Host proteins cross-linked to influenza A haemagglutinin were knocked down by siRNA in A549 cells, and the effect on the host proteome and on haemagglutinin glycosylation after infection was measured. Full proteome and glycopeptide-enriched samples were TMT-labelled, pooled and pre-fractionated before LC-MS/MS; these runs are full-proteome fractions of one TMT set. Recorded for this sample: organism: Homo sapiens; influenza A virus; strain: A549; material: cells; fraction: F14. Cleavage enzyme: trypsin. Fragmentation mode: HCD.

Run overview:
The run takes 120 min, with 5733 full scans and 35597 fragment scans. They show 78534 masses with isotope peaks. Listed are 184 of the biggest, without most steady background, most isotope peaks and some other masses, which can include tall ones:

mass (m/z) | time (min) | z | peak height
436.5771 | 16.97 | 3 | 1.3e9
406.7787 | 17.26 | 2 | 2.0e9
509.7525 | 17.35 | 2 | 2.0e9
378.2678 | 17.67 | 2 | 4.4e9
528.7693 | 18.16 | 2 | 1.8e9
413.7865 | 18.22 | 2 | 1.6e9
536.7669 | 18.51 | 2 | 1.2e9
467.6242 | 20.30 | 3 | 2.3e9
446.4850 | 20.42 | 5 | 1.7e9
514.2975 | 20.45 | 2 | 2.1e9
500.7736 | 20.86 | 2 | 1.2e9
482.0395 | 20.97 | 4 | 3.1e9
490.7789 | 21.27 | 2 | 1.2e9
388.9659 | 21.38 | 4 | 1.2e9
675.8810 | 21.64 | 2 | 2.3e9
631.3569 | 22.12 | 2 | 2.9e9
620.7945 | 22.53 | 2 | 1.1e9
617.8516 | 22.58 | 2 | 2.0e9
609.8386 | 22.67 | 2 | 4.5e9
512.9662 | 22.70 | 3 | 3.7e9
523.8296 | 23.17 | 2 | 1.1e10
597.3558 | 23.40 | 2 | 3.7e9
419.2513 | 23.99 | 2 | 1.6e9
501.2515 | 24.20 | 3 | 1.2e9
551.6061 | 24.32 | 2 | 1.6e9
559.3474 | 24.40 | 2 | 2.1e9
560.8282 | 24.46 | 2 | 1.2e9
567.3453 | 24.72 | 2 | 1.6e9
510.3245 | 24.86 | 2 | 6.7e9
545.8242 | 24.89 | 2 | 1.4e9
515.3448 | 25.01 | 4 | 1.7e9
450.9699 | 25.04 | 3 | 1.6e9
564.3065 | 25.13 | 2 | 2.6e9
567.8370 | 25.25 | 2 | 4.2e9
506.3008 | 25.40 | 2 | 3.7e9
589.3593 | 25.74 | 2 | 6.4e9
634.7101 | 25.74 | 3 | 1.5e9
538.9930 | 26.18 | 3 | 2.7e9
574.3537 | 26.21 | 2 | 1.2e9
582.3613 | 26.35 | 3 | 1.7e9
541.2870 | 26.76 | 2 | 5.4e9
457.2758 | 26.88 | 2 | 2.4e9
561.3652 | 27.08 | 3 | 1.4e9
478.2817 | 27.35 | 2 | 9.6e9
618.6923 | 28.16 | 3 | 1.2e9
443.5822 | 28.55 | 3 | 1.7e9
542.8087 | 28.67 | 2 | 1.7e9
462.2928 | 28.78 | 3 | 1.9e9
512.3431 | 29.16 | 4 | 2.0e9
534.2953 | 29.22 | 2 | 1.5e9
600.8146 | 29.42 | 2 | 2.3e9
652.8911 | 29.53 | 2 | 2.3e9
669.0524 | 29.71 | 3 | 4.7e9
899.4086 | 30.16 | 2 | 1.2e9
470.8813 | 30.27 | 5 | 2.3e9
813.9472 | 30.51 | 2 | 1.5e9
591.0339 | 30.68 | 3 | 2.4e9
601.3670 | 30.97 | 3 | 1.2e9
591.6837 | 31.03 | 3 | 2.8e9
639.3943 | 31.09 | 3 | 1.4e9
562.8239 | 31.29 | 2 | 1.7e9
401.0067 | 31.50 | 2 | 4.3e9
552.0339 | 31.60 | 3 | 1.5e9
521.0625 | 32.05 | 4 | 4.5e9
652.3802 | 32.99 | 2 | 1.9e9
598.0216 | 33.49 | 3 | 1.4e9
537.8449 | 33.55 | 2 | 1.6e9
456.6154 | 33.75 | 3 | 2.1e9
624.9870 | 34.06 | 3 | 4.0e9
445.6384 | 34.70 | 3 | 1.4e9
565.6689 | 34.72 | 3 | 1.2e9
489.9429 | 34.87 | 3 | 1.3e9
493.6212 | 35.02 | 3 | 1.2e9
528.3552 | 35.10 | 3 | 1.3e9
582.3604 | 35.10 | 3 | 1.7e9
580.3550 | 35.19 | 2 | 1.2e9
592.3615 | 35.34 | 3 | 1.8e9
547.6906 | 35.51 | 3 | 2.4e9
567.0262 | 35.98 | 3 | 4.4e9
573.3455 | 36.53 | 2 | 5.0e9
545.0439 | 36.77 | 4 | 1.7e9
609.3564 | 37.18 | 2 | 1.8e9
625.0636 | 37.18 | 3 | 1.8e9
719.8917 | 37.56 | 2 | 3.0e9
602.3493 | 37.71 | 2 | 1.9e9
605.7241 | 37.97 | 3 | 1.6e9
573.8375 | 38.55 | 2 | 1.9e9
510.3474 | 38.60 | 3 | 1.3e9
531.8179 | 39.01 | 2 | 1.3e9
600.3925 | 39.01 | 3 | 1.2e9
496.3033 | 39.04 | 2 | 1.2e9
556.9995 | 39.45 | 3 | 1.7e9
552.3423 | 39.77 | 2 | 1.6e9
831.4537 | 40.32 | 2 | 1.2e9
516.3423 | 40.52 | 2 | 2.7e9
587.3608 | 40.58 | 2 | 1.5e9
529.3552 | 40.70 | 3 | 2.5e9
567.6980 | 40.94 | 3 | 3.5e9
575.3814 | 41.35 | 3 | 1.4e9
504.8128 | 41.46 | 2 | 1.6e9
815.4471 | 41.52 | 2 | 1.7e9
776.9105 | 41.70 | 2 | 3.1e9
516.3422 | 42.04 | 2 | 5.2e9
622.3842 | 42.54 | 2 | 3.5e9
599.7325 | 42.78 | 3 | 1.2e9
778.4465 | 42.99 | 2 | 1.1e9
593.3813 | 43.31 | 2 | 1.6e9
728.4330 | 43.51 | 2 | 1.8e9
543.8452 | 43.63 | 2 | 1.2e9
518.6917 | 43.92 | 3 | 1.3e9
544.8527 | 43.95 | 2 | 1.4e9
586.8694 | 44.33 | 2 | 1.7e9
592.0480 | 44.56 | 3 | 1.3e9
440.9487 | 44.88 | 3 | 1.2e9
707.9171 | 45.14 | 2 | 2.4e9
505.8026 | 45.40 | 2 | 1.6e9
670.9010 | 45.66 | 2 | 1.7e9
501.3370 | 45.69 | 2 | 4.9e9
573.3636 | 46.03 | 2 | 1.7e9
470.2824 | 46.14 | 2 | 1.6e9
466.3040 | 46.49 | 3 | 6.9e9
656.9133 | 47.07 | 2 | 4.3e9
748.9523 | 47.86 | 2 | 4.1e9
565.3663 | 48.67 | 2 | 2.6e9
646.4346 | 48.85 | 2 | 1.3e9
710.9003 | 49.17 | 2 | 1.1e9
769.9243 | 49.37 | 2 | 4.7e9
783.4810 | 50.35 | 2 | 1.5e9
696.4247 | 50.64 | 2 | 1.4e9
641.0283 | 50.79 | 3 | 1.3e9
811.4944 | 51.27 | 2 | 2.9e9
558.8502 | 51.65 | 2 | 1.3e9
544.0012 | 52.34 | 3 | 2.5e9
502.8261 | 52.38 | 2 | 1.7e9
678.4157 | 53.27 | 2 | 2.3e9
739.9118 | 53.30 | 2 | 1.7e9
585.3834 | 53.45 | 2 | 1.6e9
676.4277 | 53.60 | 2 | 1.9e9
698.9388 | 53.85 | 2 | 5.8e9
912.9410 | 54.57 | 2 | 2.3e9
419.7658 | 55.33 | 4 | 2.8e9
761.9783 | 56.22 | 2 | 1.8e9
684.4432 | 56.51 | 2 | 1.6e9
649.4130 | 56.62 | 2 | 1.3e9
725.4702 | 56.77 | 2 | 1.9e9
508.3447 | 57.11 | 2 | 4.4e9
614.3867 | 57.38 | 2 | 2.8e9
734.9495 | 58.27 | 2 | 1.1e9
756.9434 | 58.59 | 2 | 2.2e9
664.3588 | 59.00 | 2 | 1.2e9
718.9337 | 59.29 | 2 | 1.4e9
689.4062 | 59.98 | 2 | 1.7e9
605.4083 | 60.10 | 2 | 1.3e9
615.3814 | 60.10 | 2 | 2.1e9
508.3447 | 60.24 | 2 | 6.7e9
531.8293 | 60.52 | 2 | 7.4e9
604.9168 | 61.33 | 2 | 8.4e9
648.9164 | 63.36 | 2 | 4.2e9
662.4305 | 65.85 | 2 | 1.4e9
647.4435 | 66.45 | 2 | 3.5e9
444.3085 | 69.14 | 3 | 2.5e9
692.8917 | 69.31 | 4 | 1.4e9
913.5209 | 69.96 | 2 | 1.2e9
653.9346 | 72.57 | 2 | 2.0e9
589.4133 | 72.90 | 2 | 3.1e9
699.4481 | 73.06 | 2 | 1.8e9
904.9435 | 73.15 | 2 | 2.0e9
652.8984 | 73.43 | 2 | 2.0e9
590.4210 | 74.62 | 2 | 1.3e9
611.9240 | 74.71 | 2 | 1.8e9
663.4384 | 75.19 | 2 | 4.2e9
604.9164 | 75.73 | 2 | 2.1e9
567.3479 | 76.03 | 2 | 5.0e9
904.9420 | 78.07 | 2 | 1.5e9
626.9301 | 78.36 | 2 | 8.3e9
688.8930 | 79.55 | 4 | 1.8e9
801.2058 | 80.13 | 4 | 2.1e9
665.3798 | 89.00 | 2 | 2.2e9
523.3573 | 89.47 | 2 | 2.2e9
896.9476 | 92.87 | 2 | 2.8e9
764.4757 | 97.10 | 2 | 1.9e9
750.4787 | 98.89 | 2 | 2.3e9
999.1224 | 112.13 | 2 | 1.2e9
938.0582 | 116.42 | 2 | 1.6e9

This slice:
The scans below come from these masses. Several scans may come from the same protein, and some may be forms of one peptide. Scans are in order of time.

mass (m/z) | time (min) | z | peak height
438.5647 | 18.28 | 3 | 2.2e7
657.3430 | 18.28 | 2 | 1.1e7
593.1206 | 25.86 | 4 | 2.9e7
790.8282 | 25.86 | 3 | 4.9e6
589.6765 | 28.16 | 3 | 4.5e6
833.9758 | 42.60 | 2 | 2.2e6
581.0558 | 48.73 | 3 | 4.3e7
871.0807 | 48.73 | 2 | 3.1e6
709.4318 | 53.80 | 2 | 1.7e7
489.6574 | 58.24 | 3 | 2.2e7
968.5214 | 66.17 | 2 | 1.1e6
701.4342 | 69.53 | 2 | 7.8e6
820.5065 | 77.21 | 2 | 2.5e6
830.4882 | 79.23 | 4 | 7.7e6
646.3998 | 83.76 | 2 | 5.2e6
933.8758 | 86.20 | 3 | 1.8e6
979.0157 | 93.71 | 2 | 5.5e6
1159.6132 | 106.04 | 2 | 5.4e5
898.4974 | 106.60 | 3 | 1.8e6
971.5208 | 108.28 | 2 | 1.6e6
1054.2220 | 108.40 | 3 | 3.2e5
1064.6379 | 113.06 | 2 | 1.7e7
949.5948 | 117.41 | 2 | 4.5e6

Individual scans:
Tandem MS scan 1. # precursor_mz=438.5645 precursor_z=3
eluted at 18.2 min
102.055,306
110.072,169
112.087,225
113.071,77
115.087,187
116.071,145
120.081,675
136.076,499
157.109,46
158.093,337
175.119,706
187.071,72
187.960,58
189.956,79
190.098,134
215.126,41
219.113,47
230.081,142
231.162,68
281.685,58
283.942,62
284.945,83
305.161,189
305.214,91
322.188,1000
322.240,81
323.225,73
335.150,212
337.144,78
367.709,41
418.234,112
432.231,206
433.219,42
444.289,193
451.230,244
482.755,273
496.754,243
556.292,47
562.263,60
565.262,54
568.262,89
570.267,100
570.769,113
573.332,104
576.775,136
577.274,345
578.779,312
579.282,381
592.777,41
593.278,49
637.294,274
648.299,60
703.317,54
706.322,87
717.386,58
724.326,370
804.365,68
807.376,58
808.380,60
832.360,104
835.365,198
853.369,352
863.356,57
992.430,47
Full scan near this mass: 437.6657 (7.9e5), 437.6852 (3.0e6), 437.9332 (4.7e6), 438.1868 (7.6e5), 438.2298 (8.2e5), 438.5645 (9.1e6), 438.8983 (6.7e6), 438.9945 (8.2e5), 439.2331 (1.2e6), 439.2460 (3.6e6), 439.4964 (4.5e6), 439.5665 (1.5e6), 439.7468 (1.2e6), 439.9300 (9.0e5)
Marked peaks: 175.119 (y1 +R), 322.188 (y2 +F), 451.230 (y3 +E), 637.294 (y5 +GE), 724.326 (y6 +S), 853.369 (y7 +E), 231.162 (b1++ +[TMTpro]-R), 367.709 (b4++ +ESG), 432.231 (b5++ +E), 496.754 (b6++ +E), 157.109 (y1-H2O), 158.093 (y1-NH3), 305.161 (y2-NH3), 433.219 (y3-H2O), 562.263 (y4-H2O), 706.322 (y6-H2O), 835.365 (y7-H2O), 573.332 (b2-NH3), 717.386 (b4-NH3), 187.071 (int GE), 102.055 (immonium E), 112.087 (immonium R-NH3), 120.081 (immonium F), 305.214 (cleaved tag)
Assignment: [TMTpro]-RESGEEFR
Confidence: 99%
Protein: Alpha-2-macroglobulin receptor-associated protein (LRPAP1, P30533)

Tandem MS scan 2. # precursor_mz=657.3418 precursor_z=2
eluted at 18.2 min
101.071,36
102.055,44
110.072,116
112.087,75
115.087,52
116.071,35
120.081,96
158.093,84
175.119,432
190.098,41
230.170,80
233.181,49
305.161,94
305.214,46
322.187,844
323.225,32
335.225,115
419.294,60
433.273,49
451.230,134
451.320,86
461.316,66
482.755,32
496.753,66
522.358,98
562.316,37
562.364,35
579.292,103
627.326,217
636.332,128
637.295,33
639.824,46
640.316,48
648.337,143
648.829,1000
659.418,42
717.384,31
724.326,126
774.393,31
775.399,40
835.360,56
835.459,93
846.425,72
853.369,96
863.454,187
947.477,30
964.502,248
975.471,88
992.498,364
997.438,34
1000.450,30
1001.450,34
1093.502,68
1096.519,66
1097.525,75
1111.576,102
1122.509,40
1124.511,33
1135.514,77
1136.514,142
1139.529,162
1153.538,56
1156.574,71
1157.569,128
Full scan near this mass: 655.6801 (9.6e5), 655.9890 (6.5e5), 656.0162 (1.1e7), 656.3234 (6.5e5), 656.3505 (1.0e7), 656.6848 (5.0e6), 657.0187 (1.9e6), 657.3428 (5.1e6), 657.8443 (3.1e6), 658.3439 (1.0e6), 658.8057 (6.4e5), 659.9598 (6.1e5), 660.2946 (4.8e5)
The same neutral mass as scan 1, at another charge and at about the same time. Shared peaks include that scan's b6++, y1, y2, y3, y5, y6 and y7.
Marked peaks: 175.119 (y1 +R), 322.187 (y2 +F), 451.230 (y3 +E), 637.295 (y5 +GE), 724.326 (y6 +S), 853.369 (y7 +E), 461.316 (b1 +[TMTpro]-R), 863.454 (b5), 992.498 (b6 +E), 496.753 (b6++), 158.093 (y1-NH3), 305.161 (y2-NH3), 835.360 (y7-H2O), 717.384 (b4-NH3), 846.425 (b5-NH3), 975.471 (b6-NH3), 562.364 (a2), 835.459 (a5), 964.502 (a6), 648.337 (precursor-H2O++), 648.829 (precursor-NH3++), 102.055 (immonium E), 112.087 (immonium R-NH3), 120.081 (immonium F), 305.214 (cleaved tag)
Assignment: [TMTpro]-RESGEEFR
Confidence: 99%
Protein: Alpha-2-macroglobulin receptor-associated protein (LRPAP1, P30533)

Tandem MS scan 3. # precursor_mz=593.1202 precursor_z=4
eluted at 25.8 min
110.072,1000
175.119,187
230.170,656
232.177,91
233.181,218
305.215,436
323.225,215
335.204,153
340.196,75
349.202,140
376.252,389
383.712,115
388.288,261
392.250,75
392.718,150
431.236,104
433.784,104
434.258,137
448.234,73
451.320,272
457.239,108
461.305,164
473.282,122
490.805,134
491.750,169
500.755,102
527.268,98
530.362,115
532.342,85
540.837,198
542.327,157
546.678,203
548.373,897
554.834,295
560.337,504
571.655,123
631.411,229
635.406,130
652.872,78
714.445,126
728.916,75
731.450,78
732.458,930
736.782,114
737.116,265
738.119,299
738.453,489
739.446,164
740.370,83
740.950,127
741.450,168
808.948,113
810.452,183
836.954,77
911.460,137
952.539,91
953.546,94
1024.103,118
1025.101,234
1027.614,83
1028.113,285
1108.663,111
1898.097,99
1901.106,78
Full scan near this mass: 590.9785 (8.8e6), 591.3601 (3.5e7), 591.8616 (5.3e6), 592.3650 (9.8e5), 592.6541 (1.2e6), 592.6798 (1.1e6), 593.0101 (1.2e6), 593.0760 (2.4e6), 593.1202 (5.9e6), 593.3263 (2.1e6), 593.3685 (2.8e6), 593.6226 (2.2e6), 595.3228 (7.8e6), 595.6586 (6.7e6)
Marked peaks: 451.320 (y1 +K[TMTpro]), 548.373 (y2 +P), 635.406 (y3 +S), 732.458 (y4 +P), 631.411 (y6++ +PK[TMTpro]), 434.258 (b1 +[TMTpro]-E), 433.784 (b2++ +K[TMTpro]), 490.805 (b3++ +N), 1108.663 (b4 +Q), 554.834 (b4++), 546.678 (b6+++ +PK[TMTpro]), 530.362 (y2-H2O), 714.445 (y4-H2O), 305.215 (cleaved tag)
Assignment: [TMTpro]-EK[TMTpro]NQPK[TMTpro]PSPK[TMTpro]
Confidence: 99%
Protein: Alpha-2-macroglobulin receptor-associated protein (LRPAP1, P30533)

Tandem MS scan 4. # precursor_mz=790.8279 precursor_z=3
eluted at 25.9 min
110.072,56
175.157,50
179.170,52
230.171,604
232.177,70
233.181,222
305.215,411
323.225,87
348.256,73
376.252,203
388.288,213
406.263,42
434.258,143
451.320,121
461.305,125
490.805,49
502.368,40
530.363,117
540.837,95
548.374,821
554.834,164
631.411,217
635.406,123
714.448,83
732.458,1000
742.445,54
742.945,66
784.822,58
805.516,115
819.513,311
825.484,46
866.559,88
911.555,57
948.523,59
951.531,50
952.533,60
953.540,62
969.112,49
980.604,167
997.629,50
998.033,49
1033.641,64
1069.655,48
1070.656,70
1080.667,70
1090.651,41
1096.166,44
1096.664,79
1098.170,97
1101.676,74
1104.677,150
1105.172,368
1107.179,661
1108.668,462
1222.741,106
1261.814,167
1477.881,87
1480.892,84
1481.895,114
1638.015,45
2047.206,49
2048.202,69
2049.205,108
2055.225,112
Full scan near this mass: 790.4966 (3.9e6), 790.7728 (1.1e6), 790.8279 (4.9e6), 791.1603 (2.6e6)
Marked peaks: 451.320 (y1 +K[TMTpro]), 548.374 (y2 +P), 635.406 (y3 +S), 732.458 (y4 +P), 1261.814 (y6 +PK[TMTpro]), 631.411 (y6++), 434.258 (b1 +[TMTpro]-E), 866.559 (b2 +K[TMTpro]), 980.604 (b3 +N), 490.805 (b3++), 1108.668 (b4 +Q), 554.834 (b4++), 1638.015 (b6 +PK[TMTpro]), 819.513 (b6++), 911.555 (b8++ +PS), 530.363 (y2-H2O), 714.448 (y4-H2O), 1090.651 (b4-H2O), 406.263 (a1), 1080.667 (a4), 784.822 (precursor-NH3+++), 305.215 (cleaved tag)
Assignment: [TMTpro]-EK[TMTpro]NQPK[TMTpro]PSPK[TMTpro] selected as M+1
Confidence: 99%
Protein: Alpha-2-macroglobulin receptor-associated protein (LRPAP1, P30533)

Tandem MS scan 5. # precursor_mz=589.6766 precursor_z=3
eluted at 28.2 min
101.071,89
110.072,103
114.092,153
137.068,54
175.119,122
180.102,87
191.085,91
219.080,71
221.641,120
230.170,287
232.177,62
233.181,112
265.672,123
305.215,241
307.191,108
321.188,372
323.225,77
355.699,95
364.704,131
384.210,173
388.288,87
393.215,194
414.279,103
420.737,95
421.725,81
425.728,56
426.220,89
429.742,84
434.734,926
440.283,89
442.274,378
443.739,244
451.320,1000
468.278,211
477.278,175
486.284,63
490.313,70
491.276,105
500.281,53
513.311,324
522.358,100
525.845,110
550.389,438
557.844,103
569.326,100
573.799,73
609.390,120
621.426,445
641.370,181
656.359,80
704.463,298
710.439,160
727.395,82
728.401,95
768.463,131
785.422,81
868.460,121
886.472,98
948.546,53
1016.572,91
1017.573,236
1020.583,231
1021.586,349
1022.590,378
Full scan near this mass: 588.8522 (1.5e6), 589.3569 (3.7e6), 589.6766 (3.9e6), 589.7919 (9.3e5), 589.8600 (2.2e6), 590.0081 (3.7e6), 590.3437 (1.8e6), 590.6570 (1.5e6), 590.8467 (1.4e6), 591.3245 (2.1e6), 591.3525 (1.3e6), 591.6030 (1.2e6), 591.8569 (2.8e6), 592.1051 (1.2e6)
Marked peaks: 451.320 (y1 +K[TMTpro]), 550.389 (y2 +V), 621.426 (y3 +A), 768.463 (y4 +M[Oxidation]), 442.274 (b1 +[TMTpro]-H), 221.641 (b1++), 513.311 (b2 +A), 641.370 (b3 +Q), 321.188 (b3++), 728.401 (b4 +S), 364.704 (b4++), 785.422 (b5 +G), 393.215 (b5++), 886.472 (b6 +T), 443.739 (b6++), 500.281 (b7++ +I), 573.799 (b8++ +M[Oxidation]), 704.463 (y4-CH4SO), 1022.590 (y7-NH3), 355.699 (b4-H2O++), 384.210 (b5-H2O++), 868.460 (b6-H2O), 434.734 (b6-H2O++), 491.276 (b7-H2O++), 414.279 (a1), 191.085 (int M[Oxidation]A-CO), 219.080 (int M[Oxidation]A), 101.071 (immonium Q), 110.072 (immonium H), 305.215 (cleaved tag)
Assignment: [TMTpro]-HAQSGTIM[Oxidation]AVK[TMTpro]
Confidence: 99%
Protein: Dual specificity mitogen-activated protein kinase kinase 3 (MAP2K3, P46734)

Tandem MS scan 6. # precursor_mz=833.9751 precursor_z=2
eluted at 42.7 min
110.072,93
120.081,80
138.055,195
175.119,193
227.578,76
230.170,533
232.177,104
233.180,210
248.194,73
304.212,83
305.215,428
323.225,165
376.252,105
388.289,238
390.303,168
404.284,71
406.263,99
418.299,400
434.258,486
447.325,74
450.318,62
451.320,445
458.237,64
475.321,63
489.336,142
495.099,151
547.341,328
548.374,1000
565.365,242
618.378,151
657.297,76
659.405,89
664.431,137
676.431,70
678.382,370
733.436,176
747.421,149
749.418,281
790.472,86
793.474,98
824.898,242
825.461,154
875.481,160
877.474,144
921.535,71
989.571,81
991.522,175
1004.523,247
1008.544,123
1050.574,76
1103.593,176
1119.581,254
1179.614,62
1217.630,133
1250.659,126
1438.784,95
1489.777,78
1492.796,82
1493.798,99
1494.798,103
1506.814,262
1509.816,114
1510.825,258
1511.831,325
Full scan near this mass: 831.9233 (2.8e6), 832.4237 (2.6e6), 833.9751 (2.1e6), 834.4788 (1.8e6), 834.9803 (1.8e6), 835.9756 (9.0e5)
Marked peaks: 451.320 (y1 +K[TMTpro]), 548.374 (y2 +P), 676.431 (y3 +Q), 790.472 (y4 +N), 989.571 (y6 +AQ), 434.258 (b1 +[TMTpro]-E), 547.341 (b2 +L), 678.382 (b3 +M), 749.418 (b4 +A), 877.474 (b5 +Q), 991.522 (b6 +N), 1119.581 (b7 +Q), 659.405 (y3-NH3), 1103.593 (y7-NH3), 406.263 (a1), 825.461 (precursor-NH3++), 305.215 (cleaved tag)
Assignment: [TMTpro]-ELMAQNQPK[TMTpro]
Confidence: 99%
Protein: Exostosin-like 3 (EXTL3, O43909)

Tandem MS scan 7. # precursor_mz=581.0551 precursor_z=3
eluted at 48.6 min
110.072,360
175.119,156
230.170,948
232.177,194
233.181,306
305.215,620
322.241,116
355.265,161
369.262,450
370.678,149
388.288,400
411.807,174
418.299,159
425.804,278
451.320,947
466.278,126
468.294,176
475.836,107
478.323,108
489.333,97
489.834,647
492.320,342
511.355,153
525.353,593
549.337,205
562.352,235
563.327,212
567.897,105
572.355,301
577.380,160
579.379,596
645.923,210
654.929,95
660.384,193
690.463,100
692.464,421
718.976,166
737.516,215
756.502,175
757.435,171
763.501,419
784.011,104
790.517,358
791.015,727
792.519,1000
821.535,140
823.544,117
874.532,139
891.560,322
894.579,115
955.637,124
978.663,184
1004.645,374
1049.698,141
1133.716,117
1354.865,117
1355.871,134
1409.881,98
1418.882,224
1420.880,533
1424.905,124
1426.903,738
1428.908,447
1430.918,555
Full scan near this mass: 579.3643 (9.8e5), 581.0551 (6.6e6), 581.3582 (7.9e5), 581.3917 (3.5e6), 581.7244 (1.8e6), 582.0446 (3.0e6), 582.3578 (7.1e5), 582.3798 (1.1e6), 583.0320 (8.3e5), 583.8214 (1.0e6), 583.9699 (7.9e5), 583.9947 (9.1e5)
Marked peaks: 451.320 (y1 +K[TMTpro]), 579.379 (y2 +Q), 692.464 (y3 +L), 763.501 (y4 +A), 891.560 (y5 +Q), 1004.645 (y6 +I), 737.516 (b1 +[TMTpro]-K[TMTpro]), 369.262 (b1++), 425.804 (b2++ +I), 978.663 (b3 +Q), 489.834 (b3++), 1049.698 (b4 +A), 525.353 (b4++), 645.923 (b6++ +LQ), 562.352 (y2-NH3), 874.532 (y5-NH3), 305.215 (cleaved tag)
Assignment: [TMTpro]-K[TMTpro]IQALQK[TMTpro]
Confidence: 75%
Alternatives: [TMTpro]-K[TMTpro]LQALQK[TMTpro], 20%
Mass alone cannot separate the I and L versions.
Protein: Coiled-coil domain-containing protein 6 (CCDC6, Q16204) (or a close relative)

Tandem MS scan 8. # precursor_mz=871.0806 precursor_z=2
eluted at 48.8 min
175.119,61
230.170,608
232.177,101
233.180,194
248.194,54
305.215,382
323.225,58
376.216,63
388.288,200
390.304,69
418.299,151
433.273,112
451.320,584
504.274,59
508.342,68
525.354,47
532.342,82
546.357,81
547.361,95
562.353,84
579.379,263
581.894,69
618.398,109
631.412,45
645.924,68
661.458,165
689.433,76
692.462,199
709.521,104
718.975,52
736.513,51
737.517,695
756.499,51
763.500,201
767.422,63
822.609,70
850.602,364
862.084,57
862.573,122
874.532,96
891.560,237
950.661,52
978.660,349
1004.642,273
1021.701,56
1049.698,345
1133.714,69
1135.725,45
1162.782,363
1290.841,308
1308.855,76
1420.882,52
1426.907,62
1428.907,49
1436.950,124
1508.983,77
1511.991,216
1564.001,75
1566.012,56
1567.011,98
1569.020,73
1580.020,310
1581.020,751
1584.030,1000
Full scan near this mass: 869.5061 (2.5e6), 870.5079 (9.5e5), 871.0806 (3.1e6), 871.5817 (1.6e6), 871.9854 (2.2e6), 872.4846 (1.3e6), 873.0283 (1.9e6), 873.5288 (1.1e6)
Marked peaks: 451.320 (y1 +K[TMTpro]), 579.379 (y2 +Q), 692.462 (y3 +L), 763.500 (y4 +A), 891.560 (y5 +Q), 1004.642 (y6 +I), 737.517 (b1 +[TMTpro]-K[TMTpro]), 850.602 (b2 +I), 978.660 (b3 +Q), 1049.698 (b4 +A), 525.354 (b4++), 1162.782 (b5 +L), 581.894 (b5++), 1290.841 (b6 +Q), 645.924 (b6++), 562.353 (y2-NH3), 874.532 (y5-NH3), 709.521 (a1), 822.609 (a2), 950.661 (a3), 1021.701 (a4), 862.573 (precursor-NH3++), 305.215 (cleaved tag)
Assignment: [TMTpro]-K[TMTpro]IQALQK[TMTpro]
Confidence: 75%
Alternatives: [TMTpro]-K[TMTpro]LQALQK[TMTpro], 20%
Mass alone cannot separate the I and L versions.
Protein: Coiled-coil domain-containing protein 6 (CCDC6, Q16204) (or a close relative)

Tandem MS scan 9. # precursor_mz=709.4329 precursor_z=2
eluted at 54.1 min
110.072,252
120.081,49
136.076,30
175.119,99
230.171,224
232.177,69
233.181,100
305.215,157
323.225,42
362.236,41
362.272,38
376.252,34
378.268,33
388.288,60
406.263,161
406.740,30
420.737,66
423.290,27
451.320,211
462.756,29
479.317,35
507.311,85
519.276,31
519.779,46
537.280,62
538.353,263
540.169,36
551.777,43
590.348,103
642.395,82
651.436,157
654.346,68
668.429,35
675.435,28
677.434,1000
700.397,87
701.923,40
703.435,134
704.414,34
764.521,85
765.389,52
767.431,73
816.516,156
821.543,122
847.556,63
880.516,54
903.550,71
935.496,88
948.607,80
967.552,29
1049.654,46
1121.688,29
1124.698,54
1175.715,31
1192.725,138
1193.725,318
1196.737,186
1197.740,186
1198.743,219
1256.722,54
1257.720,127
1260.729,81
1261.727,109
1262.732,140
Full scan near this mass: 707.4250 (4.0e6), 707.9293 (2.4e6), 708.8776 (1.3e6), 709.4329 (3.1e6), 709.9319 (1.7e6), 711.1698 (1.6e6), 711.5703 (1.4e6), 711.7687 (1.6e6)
Marked peaks: 451.320 (y1 +K[TMTpro]), 538.353 (y2 +S), 651.436 (y3 +L), 764.521 (y4 +L), 406.263 (b1 +[TMTpro]-T), 507.311 (b2 +T), 654.346 (b3 +M[Oxidation]), 767.431 (b4 +L), 880.516 (b5 +L), 967.552 (b6 +S), 847.556 (y5-CH4SO), 948.607 (y6-CH4SO), 590.348 (b3-CH4SO), 703.435 (b4-CH4SO), 816.516 (b5-CH4SO), 903.550 (b6-CH4SO), 378.268 (a1), 479.317 (a2), 677.434 (precursor-CH4SO++), 305.215 (cleaved tag)
Assignment: [TMTpro]-TTM[Oxidation]LLSK[TMTpro]
Confidence: 99%
Protein: Dynactin subunit 3 (DCTN3, O75935)

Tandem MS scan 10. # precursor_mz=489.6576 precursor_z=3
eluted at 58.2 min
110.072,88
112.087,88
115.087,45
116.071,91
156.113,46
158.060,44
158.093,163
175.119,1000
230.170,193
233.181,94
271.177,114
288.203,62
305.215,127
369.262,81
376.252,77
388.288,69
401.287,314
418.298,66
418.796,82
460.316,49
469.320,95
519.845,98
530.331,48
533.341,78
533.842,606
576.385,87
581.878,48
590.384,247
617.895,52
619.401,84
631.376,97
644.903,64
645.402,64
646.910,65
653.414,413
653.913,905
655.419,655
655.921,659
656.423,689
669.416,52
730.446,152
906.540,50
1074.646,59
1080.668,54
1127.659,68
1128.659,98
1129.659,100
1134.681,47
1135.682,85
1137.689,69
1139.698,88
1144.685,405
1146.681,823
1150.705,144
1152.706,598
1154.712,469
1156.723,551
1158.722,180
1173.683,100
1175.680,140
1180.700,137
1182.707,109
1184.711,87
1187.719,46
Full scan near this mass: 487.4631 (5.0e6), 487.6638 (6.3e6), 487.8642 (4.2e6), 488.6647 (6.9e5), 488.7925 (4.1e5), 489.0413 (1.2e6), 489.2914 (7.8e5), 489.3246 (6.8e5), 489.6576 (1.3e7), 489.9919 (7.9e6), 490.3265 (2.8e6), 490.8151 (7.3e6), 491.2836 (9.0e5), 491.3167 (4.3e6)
Marked peaks: 175.119 (y1 +R), 288.203 (y2 +L), 401.287 (y3 +L), 530.331 (y4 +E), 631.376 (y5 +T), 730.446 (y6 +V), 369.262 (b1++ +[TMTpro]-K[TMTpro]), 418.796 (b2++ +V), 469.320 (b3++ +T), 533.842 (b4++ +E), 590.384 (b5++ +L), 158.093 (y1-NH3), 271.177 (y2-NH3), 460.316 (b3-H2O++), 112.087 (immonium R-NH3), 305.215 (cleaved tag)
Assignment: [TMTpro]-K[TMTpro]VTELLR
Confidence: 95%
Protein: Syntaxin-binding protein 2 (STXBP2, Q15833)

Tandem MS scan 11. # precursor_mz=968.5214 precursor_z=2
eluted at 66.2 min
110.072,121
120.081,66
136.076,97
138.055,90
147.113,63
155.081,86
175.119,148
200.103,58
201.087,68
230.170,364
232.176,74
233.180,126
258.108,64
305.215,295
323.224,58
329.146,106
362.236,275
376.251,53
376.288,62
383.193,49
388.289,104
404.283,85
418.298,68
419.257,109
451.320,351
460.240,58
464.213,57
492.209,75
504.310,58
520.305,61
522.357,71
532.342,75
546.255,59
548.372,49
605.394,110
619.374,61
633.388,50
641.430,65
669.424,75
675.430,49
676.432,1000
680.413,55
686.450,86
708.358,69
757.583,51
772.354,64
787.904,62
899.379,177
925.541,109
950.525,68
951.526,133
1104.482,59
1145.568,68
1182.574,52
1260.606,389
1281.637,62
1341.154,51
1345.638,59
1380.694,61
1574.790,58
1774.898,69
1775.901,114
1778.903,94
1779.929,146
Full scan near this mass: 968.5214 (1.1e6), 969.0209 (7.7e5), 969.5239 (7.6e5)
Marked peaks: 451.320 (y1 +K[TMTpro]), 522.357 (y2 +A), 676.432 (y4 +PG), 1380.694 (y9), 1574.790 (y11 +PP), 787.904 (y11++), 362.236 (b1 +[TMTpro]-G), 669.424 (b4 +PPL), 1145.568 (b7 +W[Dioxidation]EE), 1260.606 (b8 +D), 641.430 (a4), 305.215 (cleaved tag)
Assignment: [TMTpro]-GPPLW[Dioxidation]EEDPGAK[TMTpro]
Confidence: 85%
Protein: Protein disulfide-isomerase A5 (PDIA5, Q14554)

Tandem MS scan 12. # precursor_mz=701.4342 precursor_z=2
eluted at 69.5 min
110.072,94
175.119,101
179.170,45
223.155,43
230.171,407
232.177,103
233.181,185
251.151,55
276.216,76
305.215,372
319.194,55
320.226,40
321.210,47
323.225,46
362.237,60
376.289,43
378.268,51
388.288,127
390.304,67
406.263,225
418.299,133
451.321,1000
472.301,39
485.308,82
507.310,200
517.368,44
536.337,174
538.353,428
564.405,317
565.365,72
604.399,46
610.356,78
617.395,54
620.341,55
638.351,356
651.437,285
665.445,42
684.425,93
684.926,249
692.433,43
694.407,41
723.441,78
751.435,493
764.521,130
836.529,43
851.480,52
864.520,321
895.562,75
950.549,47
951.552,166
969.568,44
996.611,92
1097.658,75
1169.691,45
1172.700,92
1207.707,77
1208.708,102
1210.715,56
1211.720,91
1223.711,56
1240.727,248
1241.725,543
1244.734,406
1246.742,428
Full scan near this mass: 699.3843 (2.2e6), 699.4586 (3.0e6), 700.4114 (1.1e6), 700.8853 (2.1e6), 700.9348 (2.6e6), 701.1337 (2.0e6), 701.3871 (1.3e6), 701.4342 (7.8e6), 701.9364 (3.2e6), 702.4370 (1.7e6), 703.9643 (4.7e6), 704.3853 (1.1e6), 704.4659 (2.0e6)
Relative to scan 9, this peptide measures about 16.00 Da lighter. Recurring here: scan 9's b1, b2, y1, y2, y3 and y4. Moved by the same mass: scan 9's b3 to 638.351, b4 to 751.435, b5 to 864.520, b6 to 951.552.
Marked peaks: 451.321 (y1 +K[TMTpro]), 538.353 (y2 +S), 651.437 (y3 +L), 764.521 (y4 +L), 895.562 (y5 +M), 996.611 (y6 +T), 406.263 (b1 +[TMTpro]-T), 507.310 (b2 +T), 638.351 (b3 +M), 751.435 (b4 +L), 864.520 (b5 +L), 951.552 (b6 +S), 620.341 (b3-H2O), 378.268 (a1), 610.356 (a3), 723.441 (a4), 836.529 (a5), 692.433 (precursor-H2O++), 305.215 (cleaved tag)
Assignment: [TMTpro]-TTMLLSK[TMTpro]
Confidence: 99%
Protein: Dynactin subunit 3 (DCTN3, O75935)

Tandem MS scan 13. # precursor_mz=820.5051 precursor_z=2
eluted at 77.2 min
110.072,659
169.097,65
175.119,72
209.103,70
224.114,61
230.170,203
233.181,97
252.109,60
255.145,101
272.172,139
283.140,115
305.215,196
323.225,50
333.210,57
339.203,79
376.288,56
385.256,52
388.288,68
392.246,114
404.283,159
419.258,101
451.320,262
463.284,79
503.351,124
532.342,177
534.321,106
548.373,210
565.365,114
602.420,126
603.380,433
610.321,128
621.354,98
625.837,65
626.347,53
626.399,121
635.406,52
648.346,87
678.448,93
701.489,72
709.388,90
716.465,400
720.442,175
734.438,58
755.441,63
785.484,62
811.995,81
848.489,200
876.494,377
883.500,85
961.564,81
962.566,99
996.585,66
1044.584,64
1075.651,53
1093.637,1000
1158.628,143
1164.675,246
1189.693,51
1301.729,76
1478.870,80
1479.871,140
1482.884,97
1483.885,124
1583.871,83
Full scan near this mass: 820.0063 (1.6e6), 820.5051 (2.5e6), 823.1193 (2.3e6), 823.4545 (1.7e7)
Marked peaks: 451.320 (y1 +K[TMTpro]), 548.373 (y2 +P), 635.406 (y3 +S), 404.283 (b1 +[TMTpro]-V), 503.351 (b2 +V), 602.420 (b3 +V), 701.489 (b4 +V), 1189.693 (b8), 376.288 (a1), 811.995 (precursor-NH3++), 305.215 (cleaved tag)
Assignment: [TMTpro]-VVVVW[Trp->Kynurenin]NSPK[TMTpro]
Confidence: 40%
Protein: Exostosin-like 3 (EXTL3, O43909), if the peptide is right

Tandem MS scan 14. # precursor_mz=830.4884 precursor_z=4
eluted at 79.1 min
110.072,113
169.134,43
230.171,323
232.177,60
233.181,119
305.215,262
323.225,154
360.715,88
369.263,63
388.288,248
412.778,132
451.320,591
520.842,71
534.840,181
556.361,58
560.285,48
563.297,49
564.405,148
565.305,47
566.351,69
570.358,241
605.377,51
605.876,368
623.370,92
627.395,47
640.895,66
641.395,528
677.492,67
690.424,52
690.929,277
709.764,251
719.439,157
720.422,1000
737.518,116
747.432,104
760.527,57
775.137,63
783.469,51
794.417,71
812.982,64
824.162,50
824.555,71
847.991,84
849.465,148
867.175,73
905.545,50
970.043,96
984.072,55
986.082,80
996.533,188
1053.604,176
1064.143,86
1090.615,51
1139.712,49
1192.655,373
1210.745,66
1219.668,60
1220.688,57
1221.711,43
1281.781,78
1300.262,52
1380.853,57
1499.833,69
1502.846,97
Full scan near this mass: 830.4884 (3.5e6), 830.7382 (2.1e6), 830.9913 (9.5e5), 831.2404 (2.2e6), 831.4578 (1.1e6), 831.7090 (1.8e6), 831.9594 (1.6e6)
Marked peaks: 451.320 (y1 +K[TMTpro]), 566.351 (y2 +D), 623.370 (y3 +G), 720.422 (y4 +P), 360.715 (y4++), 849.465 (y5 +E), 996.533 (y6 +F), 1192.655 (y8 +PV), 812.982 (y9++ +K[TMTpro]), 970.043 (y12++ +GQE), 1090.615 (y15++ +AAV), 737.518 (b1 +[TMTpro]-K[TMTpro]), 369.263 (b1++), 824.555 (b2 +S), 412.778 (b2++), 534.840 (b4++ +PF), 1139.712 (b5 +A), 570.358 (b5++), 1210.745 (b6 +A), 605.876 (b6++), 1281.781 (b7 +A), 641.395 (b7++), 1380.853 (b8 +V), 690.929 (b8++), 719.439 (b9++ +G), 783.469 (b10++ +Q), 847.991 (b11++ +E), 1064.143 (b12++ +K[TMTpro]), 709.764 (b12+++), 775.137 (b14+++ +PV), 824.162 (b15+++ +F), 1300.262 (b16++ +E), 867.175 (b16+++), 747.432 (int GQEK[TMTpro]), 305.215 (cleaved tag)
Assignment: [TMTpro]-K[TMTpro]SPFAAAVGQEK[TMTpro]PVFEPGDK[TMTpro]
Confidence: 99%
Protein: Protein KRI1 homolog (KRI1, Q8N9T8)

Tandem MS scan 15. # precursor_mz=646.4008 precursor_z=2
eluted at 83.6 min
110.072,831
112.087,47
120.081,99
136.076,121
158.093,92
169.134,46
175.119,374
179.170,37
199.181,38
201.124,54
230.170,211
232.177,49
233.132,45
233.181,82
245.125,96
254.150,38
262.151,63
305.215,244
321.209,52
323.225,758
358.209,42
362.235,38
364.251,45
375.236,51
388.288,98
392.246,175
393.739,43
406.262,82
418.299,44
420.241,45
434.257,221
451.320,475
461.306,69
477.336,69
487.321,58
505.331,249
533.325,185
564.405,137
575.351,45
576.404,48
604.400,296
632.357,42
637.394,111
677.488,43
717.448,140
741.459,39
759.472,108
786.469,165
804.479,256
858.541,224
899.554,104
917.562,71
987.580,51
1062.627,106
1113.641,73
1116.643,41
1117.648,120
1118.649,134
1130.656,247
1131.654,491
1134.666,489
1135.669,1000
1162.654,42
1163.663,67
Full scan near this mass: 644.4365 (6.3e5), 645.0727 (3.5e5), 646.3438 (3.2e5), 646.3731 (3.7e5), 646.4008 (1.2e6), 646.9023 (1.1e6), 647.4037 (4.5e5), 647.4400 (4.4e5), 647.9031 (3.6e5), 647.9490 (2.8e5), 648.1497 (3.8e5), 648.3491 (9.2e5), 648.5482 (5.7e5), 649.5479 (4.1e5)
Marked peaks: 175.119 (y1 +R), 262.151 (y2 +S), 375.236 (y3 +I), 575.351 (y5 +SI), 759.472 (y7 +IA), 858.541 (y8 +V), 434.257 (b1 +[TMTpro]-E), 533.325 (b2 +V), 717.448 (b4 +IA), 804.479 (b5 +S), 917.562 (b6 +I), 158.093 (y1-NH3), 245.125 (y2-NH3), 358.209 (y3-NH3), 741.459 (y7-H2O), 786.469 (b5-H2O), 899.554 (b6-H2O), 406.262 (a1), 505.331 (a2), 637.394 (precursor-H2O++), 112.087 (immonium R-NH3), 305.215 (cleaved tag)
Assignment: [TMTpro]-EVIASIISR
Confidence: 99%
Protein: Transcription termination factor 1, mitochondrial (MTERF1, Q99551)

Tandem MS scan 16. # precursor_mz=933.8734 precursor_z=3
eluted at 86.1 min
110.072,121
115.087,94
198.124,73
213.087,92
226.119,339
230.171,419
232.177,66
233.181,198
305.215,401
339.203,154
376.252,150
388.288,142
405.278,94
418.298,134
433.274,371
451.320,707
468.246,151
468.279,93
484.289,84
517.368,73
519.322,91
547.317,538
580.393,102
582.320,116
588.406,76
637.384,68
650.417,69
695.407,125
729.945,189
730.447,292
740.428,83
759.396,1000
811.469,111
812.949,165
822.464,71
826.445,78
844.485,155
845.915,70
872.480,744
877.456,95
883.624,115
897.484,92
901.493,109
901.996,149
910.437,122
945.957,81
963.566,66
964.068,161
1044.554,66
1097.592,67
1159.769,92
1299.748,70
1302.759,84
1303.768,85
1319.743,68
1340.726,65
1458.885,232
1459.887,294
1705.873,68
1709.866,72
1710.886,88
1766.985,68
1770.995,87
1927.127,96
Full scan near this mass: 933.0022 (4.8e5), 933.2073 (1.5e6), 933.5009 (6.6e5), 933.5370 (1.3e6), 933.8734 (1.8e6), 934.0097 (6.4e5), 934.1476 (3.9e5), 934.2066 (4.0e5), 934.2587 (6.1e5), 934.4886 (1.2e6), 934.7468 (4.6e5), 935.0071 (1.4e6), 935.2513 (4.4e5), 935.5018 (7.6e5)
Marked peaks: 451.320 (y1 +K[TMTpro]), 883.624 (y2 +K[TMTpro]), 1159.769 (y4 +YL), 580.393 (y4++), 1458.885 (y7 +PSD), 729.945 (y7++), 963.566 (y11++), 433.274 (b1 +[TMTpro]-Q), 547.317 (b2 +N), 759.396 (b4 +PD), 872.480 (b5 +I), 1097.592 (b7 +PQ), 405.278 (a1), 519.322 (a2), 844.485 (a5), 198.124 (int PQ-CO), 213.087 (int PD), 226.119 (int PQ), 339.203 (int IPQ), 468.246 (int PQLE), 305.215 (cleaved tag), 730.447 (y7++ iso1), 964.068 (y11++ iso1), 1459.887 (y7 iso1)
Assignment: [TMTpro]-QNPDIPQLEPSDYLK[TMTpro]K[TMTpro] selected as M+2
Confidence: 99%
Protein: Peroxisomal bifunctional enzyme (EHHADH, Q08426)

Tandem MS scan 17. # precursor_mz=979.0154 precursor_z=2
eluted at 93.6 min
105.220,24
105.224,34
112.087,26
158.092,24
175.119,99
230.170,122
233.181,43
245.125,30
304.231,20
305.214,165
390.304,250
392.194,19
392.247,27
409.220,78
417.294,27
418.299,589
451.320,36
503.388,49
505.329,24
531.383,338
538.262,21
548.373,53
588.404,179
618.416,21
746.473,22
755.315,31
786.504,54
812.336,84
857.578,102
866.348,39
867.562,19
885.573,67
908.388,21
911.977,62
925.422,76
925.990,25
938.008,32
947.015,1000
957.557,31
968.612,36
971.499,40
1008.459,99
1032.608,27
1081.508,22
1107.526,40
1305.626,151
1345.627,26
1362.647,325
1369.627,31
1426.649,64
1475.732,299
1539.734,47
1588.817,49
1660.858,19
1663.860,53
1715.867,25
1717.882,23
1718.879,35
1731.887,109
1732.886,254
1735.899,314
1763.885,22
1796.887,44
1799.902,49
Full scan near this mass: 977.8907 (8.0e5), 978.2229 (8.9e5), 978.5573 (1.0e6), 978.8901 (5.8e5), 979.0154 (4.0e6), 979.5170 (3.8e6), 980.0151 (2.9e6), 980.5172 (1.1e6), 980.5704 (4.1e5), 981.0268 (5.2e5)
Marked peaks: 175.119 (y1 +R), 409.220 (y3 +FS), 538.262 (y4 +E), 755.315 (y6 +GC[Carbamidomethyl]), 812.336 (y7 +G), 925.422 (y8 +L), 1369.627 (y12), 1426.649 (y13 +G), 1539.734 (y14 +L), 418.299 (b1 +[TMTpro]-L), 531.383 (b2 +L), 588.404 (b3 +G), 786.504 (b5 +PT), 885.573 (b6 +V), 1032.608 (b7 +M[Oxidation]), 158.092 (y1-NH3), 245.125 (y2-NH3), 392.194 (y3-NH3), 908.388 (y8-NH3), 1008.459 (y9-CH4SO), 1107.526 (y10-CH4SO), 1305.626 (y12-CH4SO), 1362.647 (y13-CH4SO), 1475.732 (y14-CH4SO), 867.562 (b6-H2O), 968.612 (b7-CH4SO), 390.304 (a1), 503.388 (a2), 857.578 (a6), 947.015 (precursor-CH4SO++), 112.087 (immonium R-NH3), 305.214 (cleaved tag)
Assignment: [TMTpro]-LLGPTVM[Oxidation]LGGC[Carbamidomethyl]EFSR
Confidence: 99%
Protein: Protein KRI1 homolog (KRI1, Q8N9T8)

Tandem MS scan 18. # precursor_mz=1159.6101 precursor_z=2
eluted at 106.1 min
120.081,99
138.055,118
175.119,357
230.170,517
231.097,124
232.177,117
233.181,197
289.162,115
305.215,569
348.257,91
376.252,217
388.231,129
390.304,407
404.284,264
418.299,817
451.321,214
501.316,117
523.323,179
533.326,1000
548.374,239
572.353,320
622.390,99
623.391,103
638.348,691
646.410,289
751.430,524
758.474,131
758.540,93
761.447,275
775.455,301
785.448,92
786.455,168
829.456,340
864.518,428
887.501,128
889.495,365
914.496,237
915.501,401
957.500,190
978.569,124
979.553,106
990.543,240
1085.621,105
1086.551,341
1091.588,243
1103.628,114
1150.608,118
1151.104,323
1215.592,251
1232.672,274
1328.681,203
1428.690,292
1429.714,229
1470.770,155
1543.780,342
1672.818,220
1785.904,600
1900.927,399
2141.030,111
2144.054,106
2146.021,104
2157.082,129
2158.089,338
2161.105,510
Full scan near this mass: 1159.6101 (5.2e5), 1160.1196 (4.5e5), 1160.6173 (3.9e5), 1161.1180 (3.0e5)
Marked peaks: 175.119 (y1 +R), 289.162 (y2 +N), 388.231 (y3 +V), 501.316 (y4 +L), 572.353 (y5 +A), 829.456 (y7 +QE), 1086.551 (y9 +QE), 1215.592 (y10 +E), 1328.681 (y11 +L), 1543.780 (y13 +NT), 1672.818 (y14 +E), 1785.904 (y15 +L), 1900.927 (y16 +D), 418.299 (b1 +[TMTpro]-I), 533.326 (b2 +D), 646.410 (b3 +L), 775.455 (b4 +E), 889.495 (b5 +N), 990.543 (b6 +T), 1103.628 (b7 +L), 1232.672 (b8 +E), 1085.621 (b7-H2O), 390.304 (a1), 1150.608 (precursor-H2O++), 1151.104 (precursor-NH3++), 305.215 (cleaved tag)
Assignment: [TMTpro]-IDLENTLEQEQEALVNR
Confidence: 99%
Protein: Coiled-coil domain-containing protein 6 (CCDC6, Q16204)

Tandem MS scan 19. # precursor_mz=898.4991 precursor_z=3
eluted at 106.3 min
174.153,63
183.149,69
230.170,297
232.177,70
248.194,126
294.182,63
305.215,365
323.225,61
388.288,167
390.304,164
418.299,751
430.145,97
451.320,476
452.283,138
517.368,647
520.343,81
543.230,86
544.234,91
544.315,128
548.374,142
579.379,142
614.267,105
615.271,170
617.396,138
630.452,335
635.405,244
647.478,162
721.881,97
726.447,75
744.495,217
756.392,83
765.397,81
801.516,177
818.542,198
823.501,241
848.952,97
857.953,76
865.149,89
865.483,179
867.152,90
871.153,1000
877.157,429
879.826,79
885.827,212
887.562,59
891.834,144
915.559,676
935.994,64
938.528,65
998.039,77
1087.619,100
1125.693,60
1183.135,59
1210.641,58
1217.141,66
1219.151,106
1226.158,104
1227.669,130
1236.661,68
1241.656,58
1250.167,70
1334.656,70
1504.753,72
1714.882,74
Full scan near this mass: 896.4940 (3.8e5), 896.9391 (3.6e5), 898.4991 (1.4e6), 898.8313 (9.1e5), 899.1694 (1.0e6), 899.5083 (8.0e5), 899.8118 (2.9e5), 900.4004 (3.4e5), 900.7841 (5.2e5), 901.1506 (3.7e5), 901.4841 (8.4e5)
Marked peaks: 451.320 (y1 +K[TMTpro]), 579.379 (y3 +GA), 726.447 (y4 +F), 823.501 (y5 +P), 938.528 (y6 +D), 1087.619 (b7), 544.315 (b7++), 721.881 (b10++ +PEE), 765.397 (b11++ +S), 935.994 (b14++ +LLD), 756.392 (b11-H2O++), 305.215 (cleaved tag)
Assignment: [TMTpro]-DRGNVLQPEESLLDPFGAK[TMTpro]
Confidence: 90%
Protein: BMP-2-inducible protein kinase (BMP2K, Q9NSY1)

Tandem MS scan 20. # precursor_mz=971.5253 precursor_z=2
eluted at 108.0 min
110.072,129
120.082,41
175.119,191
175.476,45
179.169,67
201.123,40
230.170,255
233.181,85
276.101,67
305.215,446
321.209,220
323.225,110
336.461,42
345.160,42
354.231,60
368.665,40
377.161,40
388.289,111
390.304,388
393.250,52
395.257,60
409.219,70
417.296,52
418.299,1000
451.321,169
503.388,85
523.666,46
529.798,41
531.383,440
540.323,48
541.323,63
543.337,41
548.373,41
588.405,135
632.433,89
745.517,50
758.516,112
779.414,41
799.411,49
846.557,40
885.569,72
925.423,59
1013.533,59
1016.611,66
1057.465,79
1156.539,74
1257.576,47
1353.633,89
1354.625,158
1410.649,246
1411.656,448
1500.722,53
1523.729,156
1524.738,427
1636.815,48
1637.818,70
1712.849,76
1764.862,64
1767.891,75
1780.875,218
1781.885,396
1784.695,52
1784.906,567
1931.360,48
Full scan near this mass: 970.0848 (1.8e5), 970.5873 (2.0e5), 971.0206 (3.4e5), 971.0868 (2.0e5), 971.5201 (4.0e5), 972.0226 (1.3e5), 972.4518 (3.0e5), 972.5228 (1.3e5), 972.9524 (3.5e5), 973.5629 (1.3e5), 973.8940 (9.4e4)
Marked peaks: 175.119 (y1 +R), 409.219 (y3 +FS), 925.423 (y8), 1353.633 (y12), 1410.649 (y13 +G), 1523.729 (y14 +L), 418.299 (b1 +[TMTpro]-L), 531.383 (b2 +L), 588.405 (b3 +G), 885.569 (b6 +PTV), 1016.611 (b7 +M), 390.304 (a1), 503.388 (a2), 120.082 (immonium F), 305.215 (cleaved tag), 1354.625 (y12 iso1), 1411.656 (y13 iso1), 1524.738 (y14 iso1)
Assignment: [TMTpro]-LLGPTVMLGGC[Carbamidomethyl]EFSR selected as M+1
Confidence: 90%
Protein: Protein KRI1 homolog (KRI1, Q8N9T8)

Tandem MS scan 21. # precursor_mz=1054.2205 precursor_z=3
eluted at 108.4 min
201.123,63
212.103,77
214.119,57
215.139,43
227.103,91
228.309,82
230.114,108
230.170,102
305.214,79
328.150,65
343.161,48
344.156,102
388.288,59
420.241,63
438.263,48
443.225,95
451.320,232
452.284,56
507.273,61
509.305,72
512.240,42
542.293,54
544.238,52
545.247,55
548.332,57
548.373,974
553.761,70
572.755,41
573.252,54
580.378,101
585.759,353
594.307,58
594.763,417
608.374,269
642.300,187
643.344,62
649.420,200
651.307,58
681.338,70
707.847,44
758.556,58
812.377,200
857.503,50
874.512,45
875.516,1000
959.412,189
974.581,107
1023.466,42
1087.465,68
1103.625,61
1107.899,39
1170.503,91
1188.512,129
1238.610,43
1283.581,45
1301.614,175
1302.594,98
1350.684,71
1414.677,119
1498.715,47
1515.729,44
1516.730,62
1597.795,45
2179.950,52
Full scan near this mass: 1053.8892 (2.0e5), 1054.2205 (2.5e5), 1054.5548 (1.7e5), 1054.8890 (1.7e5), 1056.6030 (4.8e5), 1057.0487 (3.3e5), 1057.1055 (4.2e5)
Marked peaks: 451.320 (y1 +K[TMTpro]), 548.373 (y2 +P), 649.420 (y3 +T), 875.516 (y5 +PE), 438.263 (y5++), 974.581 (y6 +V), 1103.625 (y7 +E), 420.241 (b1 +[TMTpro]-D), 507.273 (b2 +S), 594.307 (b3 +S), 681.338 (b4 +S), 812.377 (b5 +M), 959.412 (b6 +M[Oxidation]), 1087.465 (b7 +Q), 1188.512 (b8 +T), 1301.614 (b9 +L), 1414.677 (b10 +L), 1515.729 (b11 +T), 857.503 (y5-H2O), 1023.466 (b7-CH4SO), 1170.503 (b8-H2O), 1283.581 (b9-H2O), 1350.684 (b10-CH4SO), 1498.715 (b11-NH3), 201.123 (int TV), 212.103 (int QT-H2O), 214.119 (int NV), 215.139 (int TL), 227.103 (int PE), 230.114 (int QT), 328.150 (int PET), 343.161 (int NVE), 344.156 (int TQN), 443.225 (int VTQN), 305.214 (cleaved tag), 1516.730 (b11 iso1)
Assignment: [TMTpro]-DSSSMM[Oxidation]QTLLTVTQNVEVPETPK[TMTpro] selected as M+1
Confidence: 95%
Protein: Melanoma-associated antigen D2 (MAGED2, Q9UNF1)

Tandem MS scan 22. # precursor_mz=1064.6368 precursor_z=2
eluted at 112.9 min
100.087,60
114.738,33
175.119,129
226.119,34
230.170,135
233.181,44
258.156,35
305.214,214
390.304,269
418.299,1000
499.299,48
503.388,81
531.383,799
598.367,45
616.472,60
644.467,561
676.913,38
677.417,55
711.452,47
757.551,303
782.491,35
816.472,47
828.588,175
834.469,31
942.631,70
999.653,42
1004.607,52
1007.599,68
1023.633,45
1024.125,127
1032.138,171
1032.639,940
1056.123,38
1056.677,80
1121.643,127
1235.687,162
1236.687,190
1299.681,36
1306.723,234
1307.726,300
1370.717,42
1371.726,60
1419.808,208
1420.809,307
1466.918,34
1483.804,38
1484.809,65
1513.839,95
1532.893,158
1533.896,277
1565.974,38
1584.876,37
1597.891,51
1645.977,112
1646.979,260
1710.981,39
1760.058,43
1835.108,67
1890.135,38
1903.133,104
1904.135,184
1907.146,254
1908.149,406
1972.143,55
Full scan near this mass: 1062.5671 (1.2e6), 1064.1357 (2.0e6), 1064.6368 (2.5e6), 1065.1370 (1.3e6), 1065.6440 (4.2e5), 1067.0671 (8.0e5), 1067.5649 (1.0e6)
Marked peaks: 175.119 (y1 +R), 1299.681 (y12), 1370.717 (y13 +A), 1483.804 (y14 +L), 418.299 (b1 +[TMTpro]-L), 531.383 (b2 +I), 644.467 (b3 +I), 757.551 (b4 +L), 828.588 (b5 +A), 942.631 (b6 +N), 999.653 (b7 +G), 1056.677 (b8 +G), 258.156 (y2-CH4SO), 499.299 (y4-CH4SO), 598.367 (y5-CH4SO), 711.452 (y6-CH4SO), 782.491 (y7-CH4SO), 1007.599 (y9-CH4SO), 1121.643 (y11-CH4SO), 1235.687 (y12-CH4SO), 1306.723 (y13-CH4SO), 1419.808 (y14-CH4SO), 1532.893 (y15-CH4SO), 1645.977 (y16-CH4SO), 390.304 (a1), 503.388 (a2), 616.472 (a3), 1032.138 (precursor-CH4SO++), 305.214 (cleaved tag), 1032.639 (precursor-CH4SO++ iso1), 1236.687 (y12-CH4SO iso1), 1307.726 (y13-CH4SO iso1), 1371.726 (y13 iso1), 1420.809 (y14-CH4SO iso1), 1484.809 (y14 iso1), 1533.896 (y15-CH4SO iso1), 1646.979 (y16-CH4SO iso1)
Assignment: [TMTpro]-LIILANGGPQALVQIM[Oxidation]R selected as M+1
Confidence: 99%
Protein: Junction plakoglobin (JUP, P14923)

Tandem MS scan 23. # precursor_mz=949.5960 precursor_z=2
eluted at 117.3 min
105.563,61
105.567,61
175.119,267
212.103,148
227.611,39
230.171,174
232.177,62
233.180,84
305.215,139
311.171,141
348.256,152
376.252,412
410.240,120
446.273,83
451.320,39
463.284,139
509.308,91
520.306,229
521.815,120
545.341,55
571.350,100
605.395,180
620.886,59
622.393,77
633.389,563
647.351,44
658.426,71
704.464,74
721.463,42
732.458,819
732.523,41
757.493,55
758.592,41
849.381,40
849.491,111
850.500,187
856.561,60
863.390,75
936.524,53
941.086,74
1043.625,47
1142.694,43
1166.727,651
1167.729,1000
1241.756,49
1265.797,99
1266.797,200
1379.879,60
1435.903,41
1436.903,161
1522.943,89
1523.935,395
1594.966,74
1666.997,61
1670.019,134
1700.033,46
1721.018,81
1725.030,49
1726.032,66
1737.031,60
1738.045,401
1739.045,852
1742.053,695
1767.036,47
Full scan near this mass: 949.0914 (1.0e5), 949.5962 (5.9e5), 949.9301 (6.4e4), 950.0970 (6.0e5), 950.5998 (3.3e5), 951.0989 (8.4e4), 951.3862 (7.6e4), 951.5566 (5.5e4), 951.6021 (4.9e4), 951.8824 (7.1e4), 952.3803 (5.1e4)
Marked peaks: 175.119 (y1 +R), 446.273 (y4 +ATV), 545.341 (y5 +V), 658.426 (y6 +L), 757.493 (y7 +V), 856.561 (y8 +V), 1166.727 (y11 +PNV), 1265.797 (y12 +V), 1435.903 (y14 +GL), 1522.943 (y15 +S), 376.252 (b1 +[TMTpro]-A), 463.284 (b2 +S), 520.306 (b3 +G), 633.389 (b4 +L), 732.458 (b5 +V), 348.256 (a1), 605.395 (a4), 704.464 (a5), 941.086 (precursor-NH3++), 311.171 (int VPN), 410.240 (int VPNV), 509.308 (int PNVVV), 622.393 (int PNVVVL), 305.215 (cleaved tag)
Assignment: [TMTpro]-ASGLVPNVVVLVATVR
Confidence: 99%
Protein: Monofunctional C1-tetrahydrofolate synthase, mitochondrial (MTHFD1L, Q6UB35)

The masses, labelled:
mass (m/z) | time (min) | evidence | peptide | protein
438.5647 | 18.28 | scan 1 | [TMTpro]-RESGEEFR | LRPAP1
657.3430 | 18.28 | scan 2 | [TMTpro]-RESGEEFR | LRPAP1
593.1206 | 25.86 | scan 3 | [TMTpro]-EK[TMTpro]NQPK[TMTpro]PSPK[TMTpro] | LRPAP1
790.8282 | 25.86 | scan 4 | [TMTpro]-EK[TMTpro]NQPK[TMTpro]PSPK[TMTpro] selected as M+1 | LRPAP1
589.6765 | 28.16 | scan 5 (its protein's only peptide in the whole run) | [TMTpro]-HAQSGTIM[Oxidation]AVK[TMTpro] | MAP2K3 (rests on one peptide)
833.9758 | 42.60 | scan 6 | [TMTpro]-ELMAQNQPK[TMTpro] | EXTL3
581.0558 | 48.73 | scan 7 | [TMTpro]-K[TMTpro]IQALQK[TMTpro] (I or L uncertain) | CCDC6 (or a close relative)
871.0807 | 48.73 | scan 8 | [TMTpro]-K[TMTpro]IQALQK[TMTpro] (I or L uncertain) | CCDC6 (or a close relative)
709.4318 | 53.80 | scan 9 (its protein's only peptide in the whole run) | [TMTpro]-TTM[Oxidation]LLSK[TMTpro] | DCTN3 (rests on one peptide)
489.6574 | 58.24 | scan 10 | [TMTpro]-K[TMTpro]VTELLR | STXBP2
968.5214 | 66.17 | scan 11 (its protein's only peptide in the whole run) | [TMTpro]-GPPLW[Dioxidation]EEDPGAK[TMTpro] | PDIA5 (rests on one peptide)
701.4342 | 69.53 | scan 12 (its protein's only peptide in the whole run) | [TMTpro]-TTMLLSK[TMTpro] | DCTN3 (rests on one peptide)
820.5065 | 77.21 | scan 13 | [TMTpro]-VVVVW[Trp->Kynurenin]NSPK[TMTpro] (only a guess) | EXTL3, if the peptide is right
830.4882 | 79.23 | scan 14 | [TMTpro]-K[TMTpro]SPFAAAVGQEK[TMTpro]PVFEPGDK[TMTpro] | KRI1
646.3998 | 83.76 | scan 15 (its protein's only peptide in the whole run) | [TMTpro]-EVIASIISR | MTERF1 (rests on one peptide)
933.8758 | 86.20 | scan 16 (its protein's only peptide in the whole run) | [TMTpro]-QNPDIPQLEPSDYLK[TMTpro]K[TMTpro] selected as M+2 | EHHADH (rests on one peptide)
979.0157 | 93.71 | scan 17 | [TMTpro]-LLGPTVM[Oxidation]LGGC[Carbamidomethyl]EFSR | KRI1
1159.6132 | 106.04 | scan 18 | [TMTpro]-IDLENTLEQEQEALVNR | CCDC6
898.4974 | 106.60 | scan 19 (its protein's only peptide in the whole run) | [TMTpro]-DRGNVLQPEESLLDPFGAK[TMTpro] | BMP2K (rests on one peptide)
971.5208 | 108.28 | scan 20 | [TMTpro]-LLGPTVMLGGC[Carbamidomethyl]EFSR selected as M+1 | KRI1
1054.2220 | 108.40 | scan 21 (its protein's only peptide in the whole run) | [TMTpro]-DSSSMM[Oxidation]QTLLTVTQNVEVPETPK[TMTpro] selected as M+1 | MAGED2 (rests on one peptide)
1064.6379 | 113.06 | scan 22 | [TMTpro]-LIILANGGPQALVQIM[Oxidation]R selected as M+1 | JUP
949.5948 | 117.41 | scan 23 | [TMTpro]-ASGLVPNVVVLVATVR | MTHFD1L

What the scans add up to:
- Scans 1, 2, 3 and 4: 2 peptides of Alpha-2-macroglobulin receptor-associated protein (LRPAP1, P30533). These scans cover residues 38-55 of its 357 residues.
- Scans 7, 8 and 18: 2 peptides of Coiled-coil domain-containing protein 6 (CCDC6, Q16204). These scans cover residues 119-125 and 200-216 of its 474 residues. 1 of the peptides could also come from a close relative.
- Scans 14, 17 and 20: 2 peptides of Protein KRI1 homolog (KRI1, Q8N9T8). These scans cover residues 479-498 and 657-671 of its 703 residues.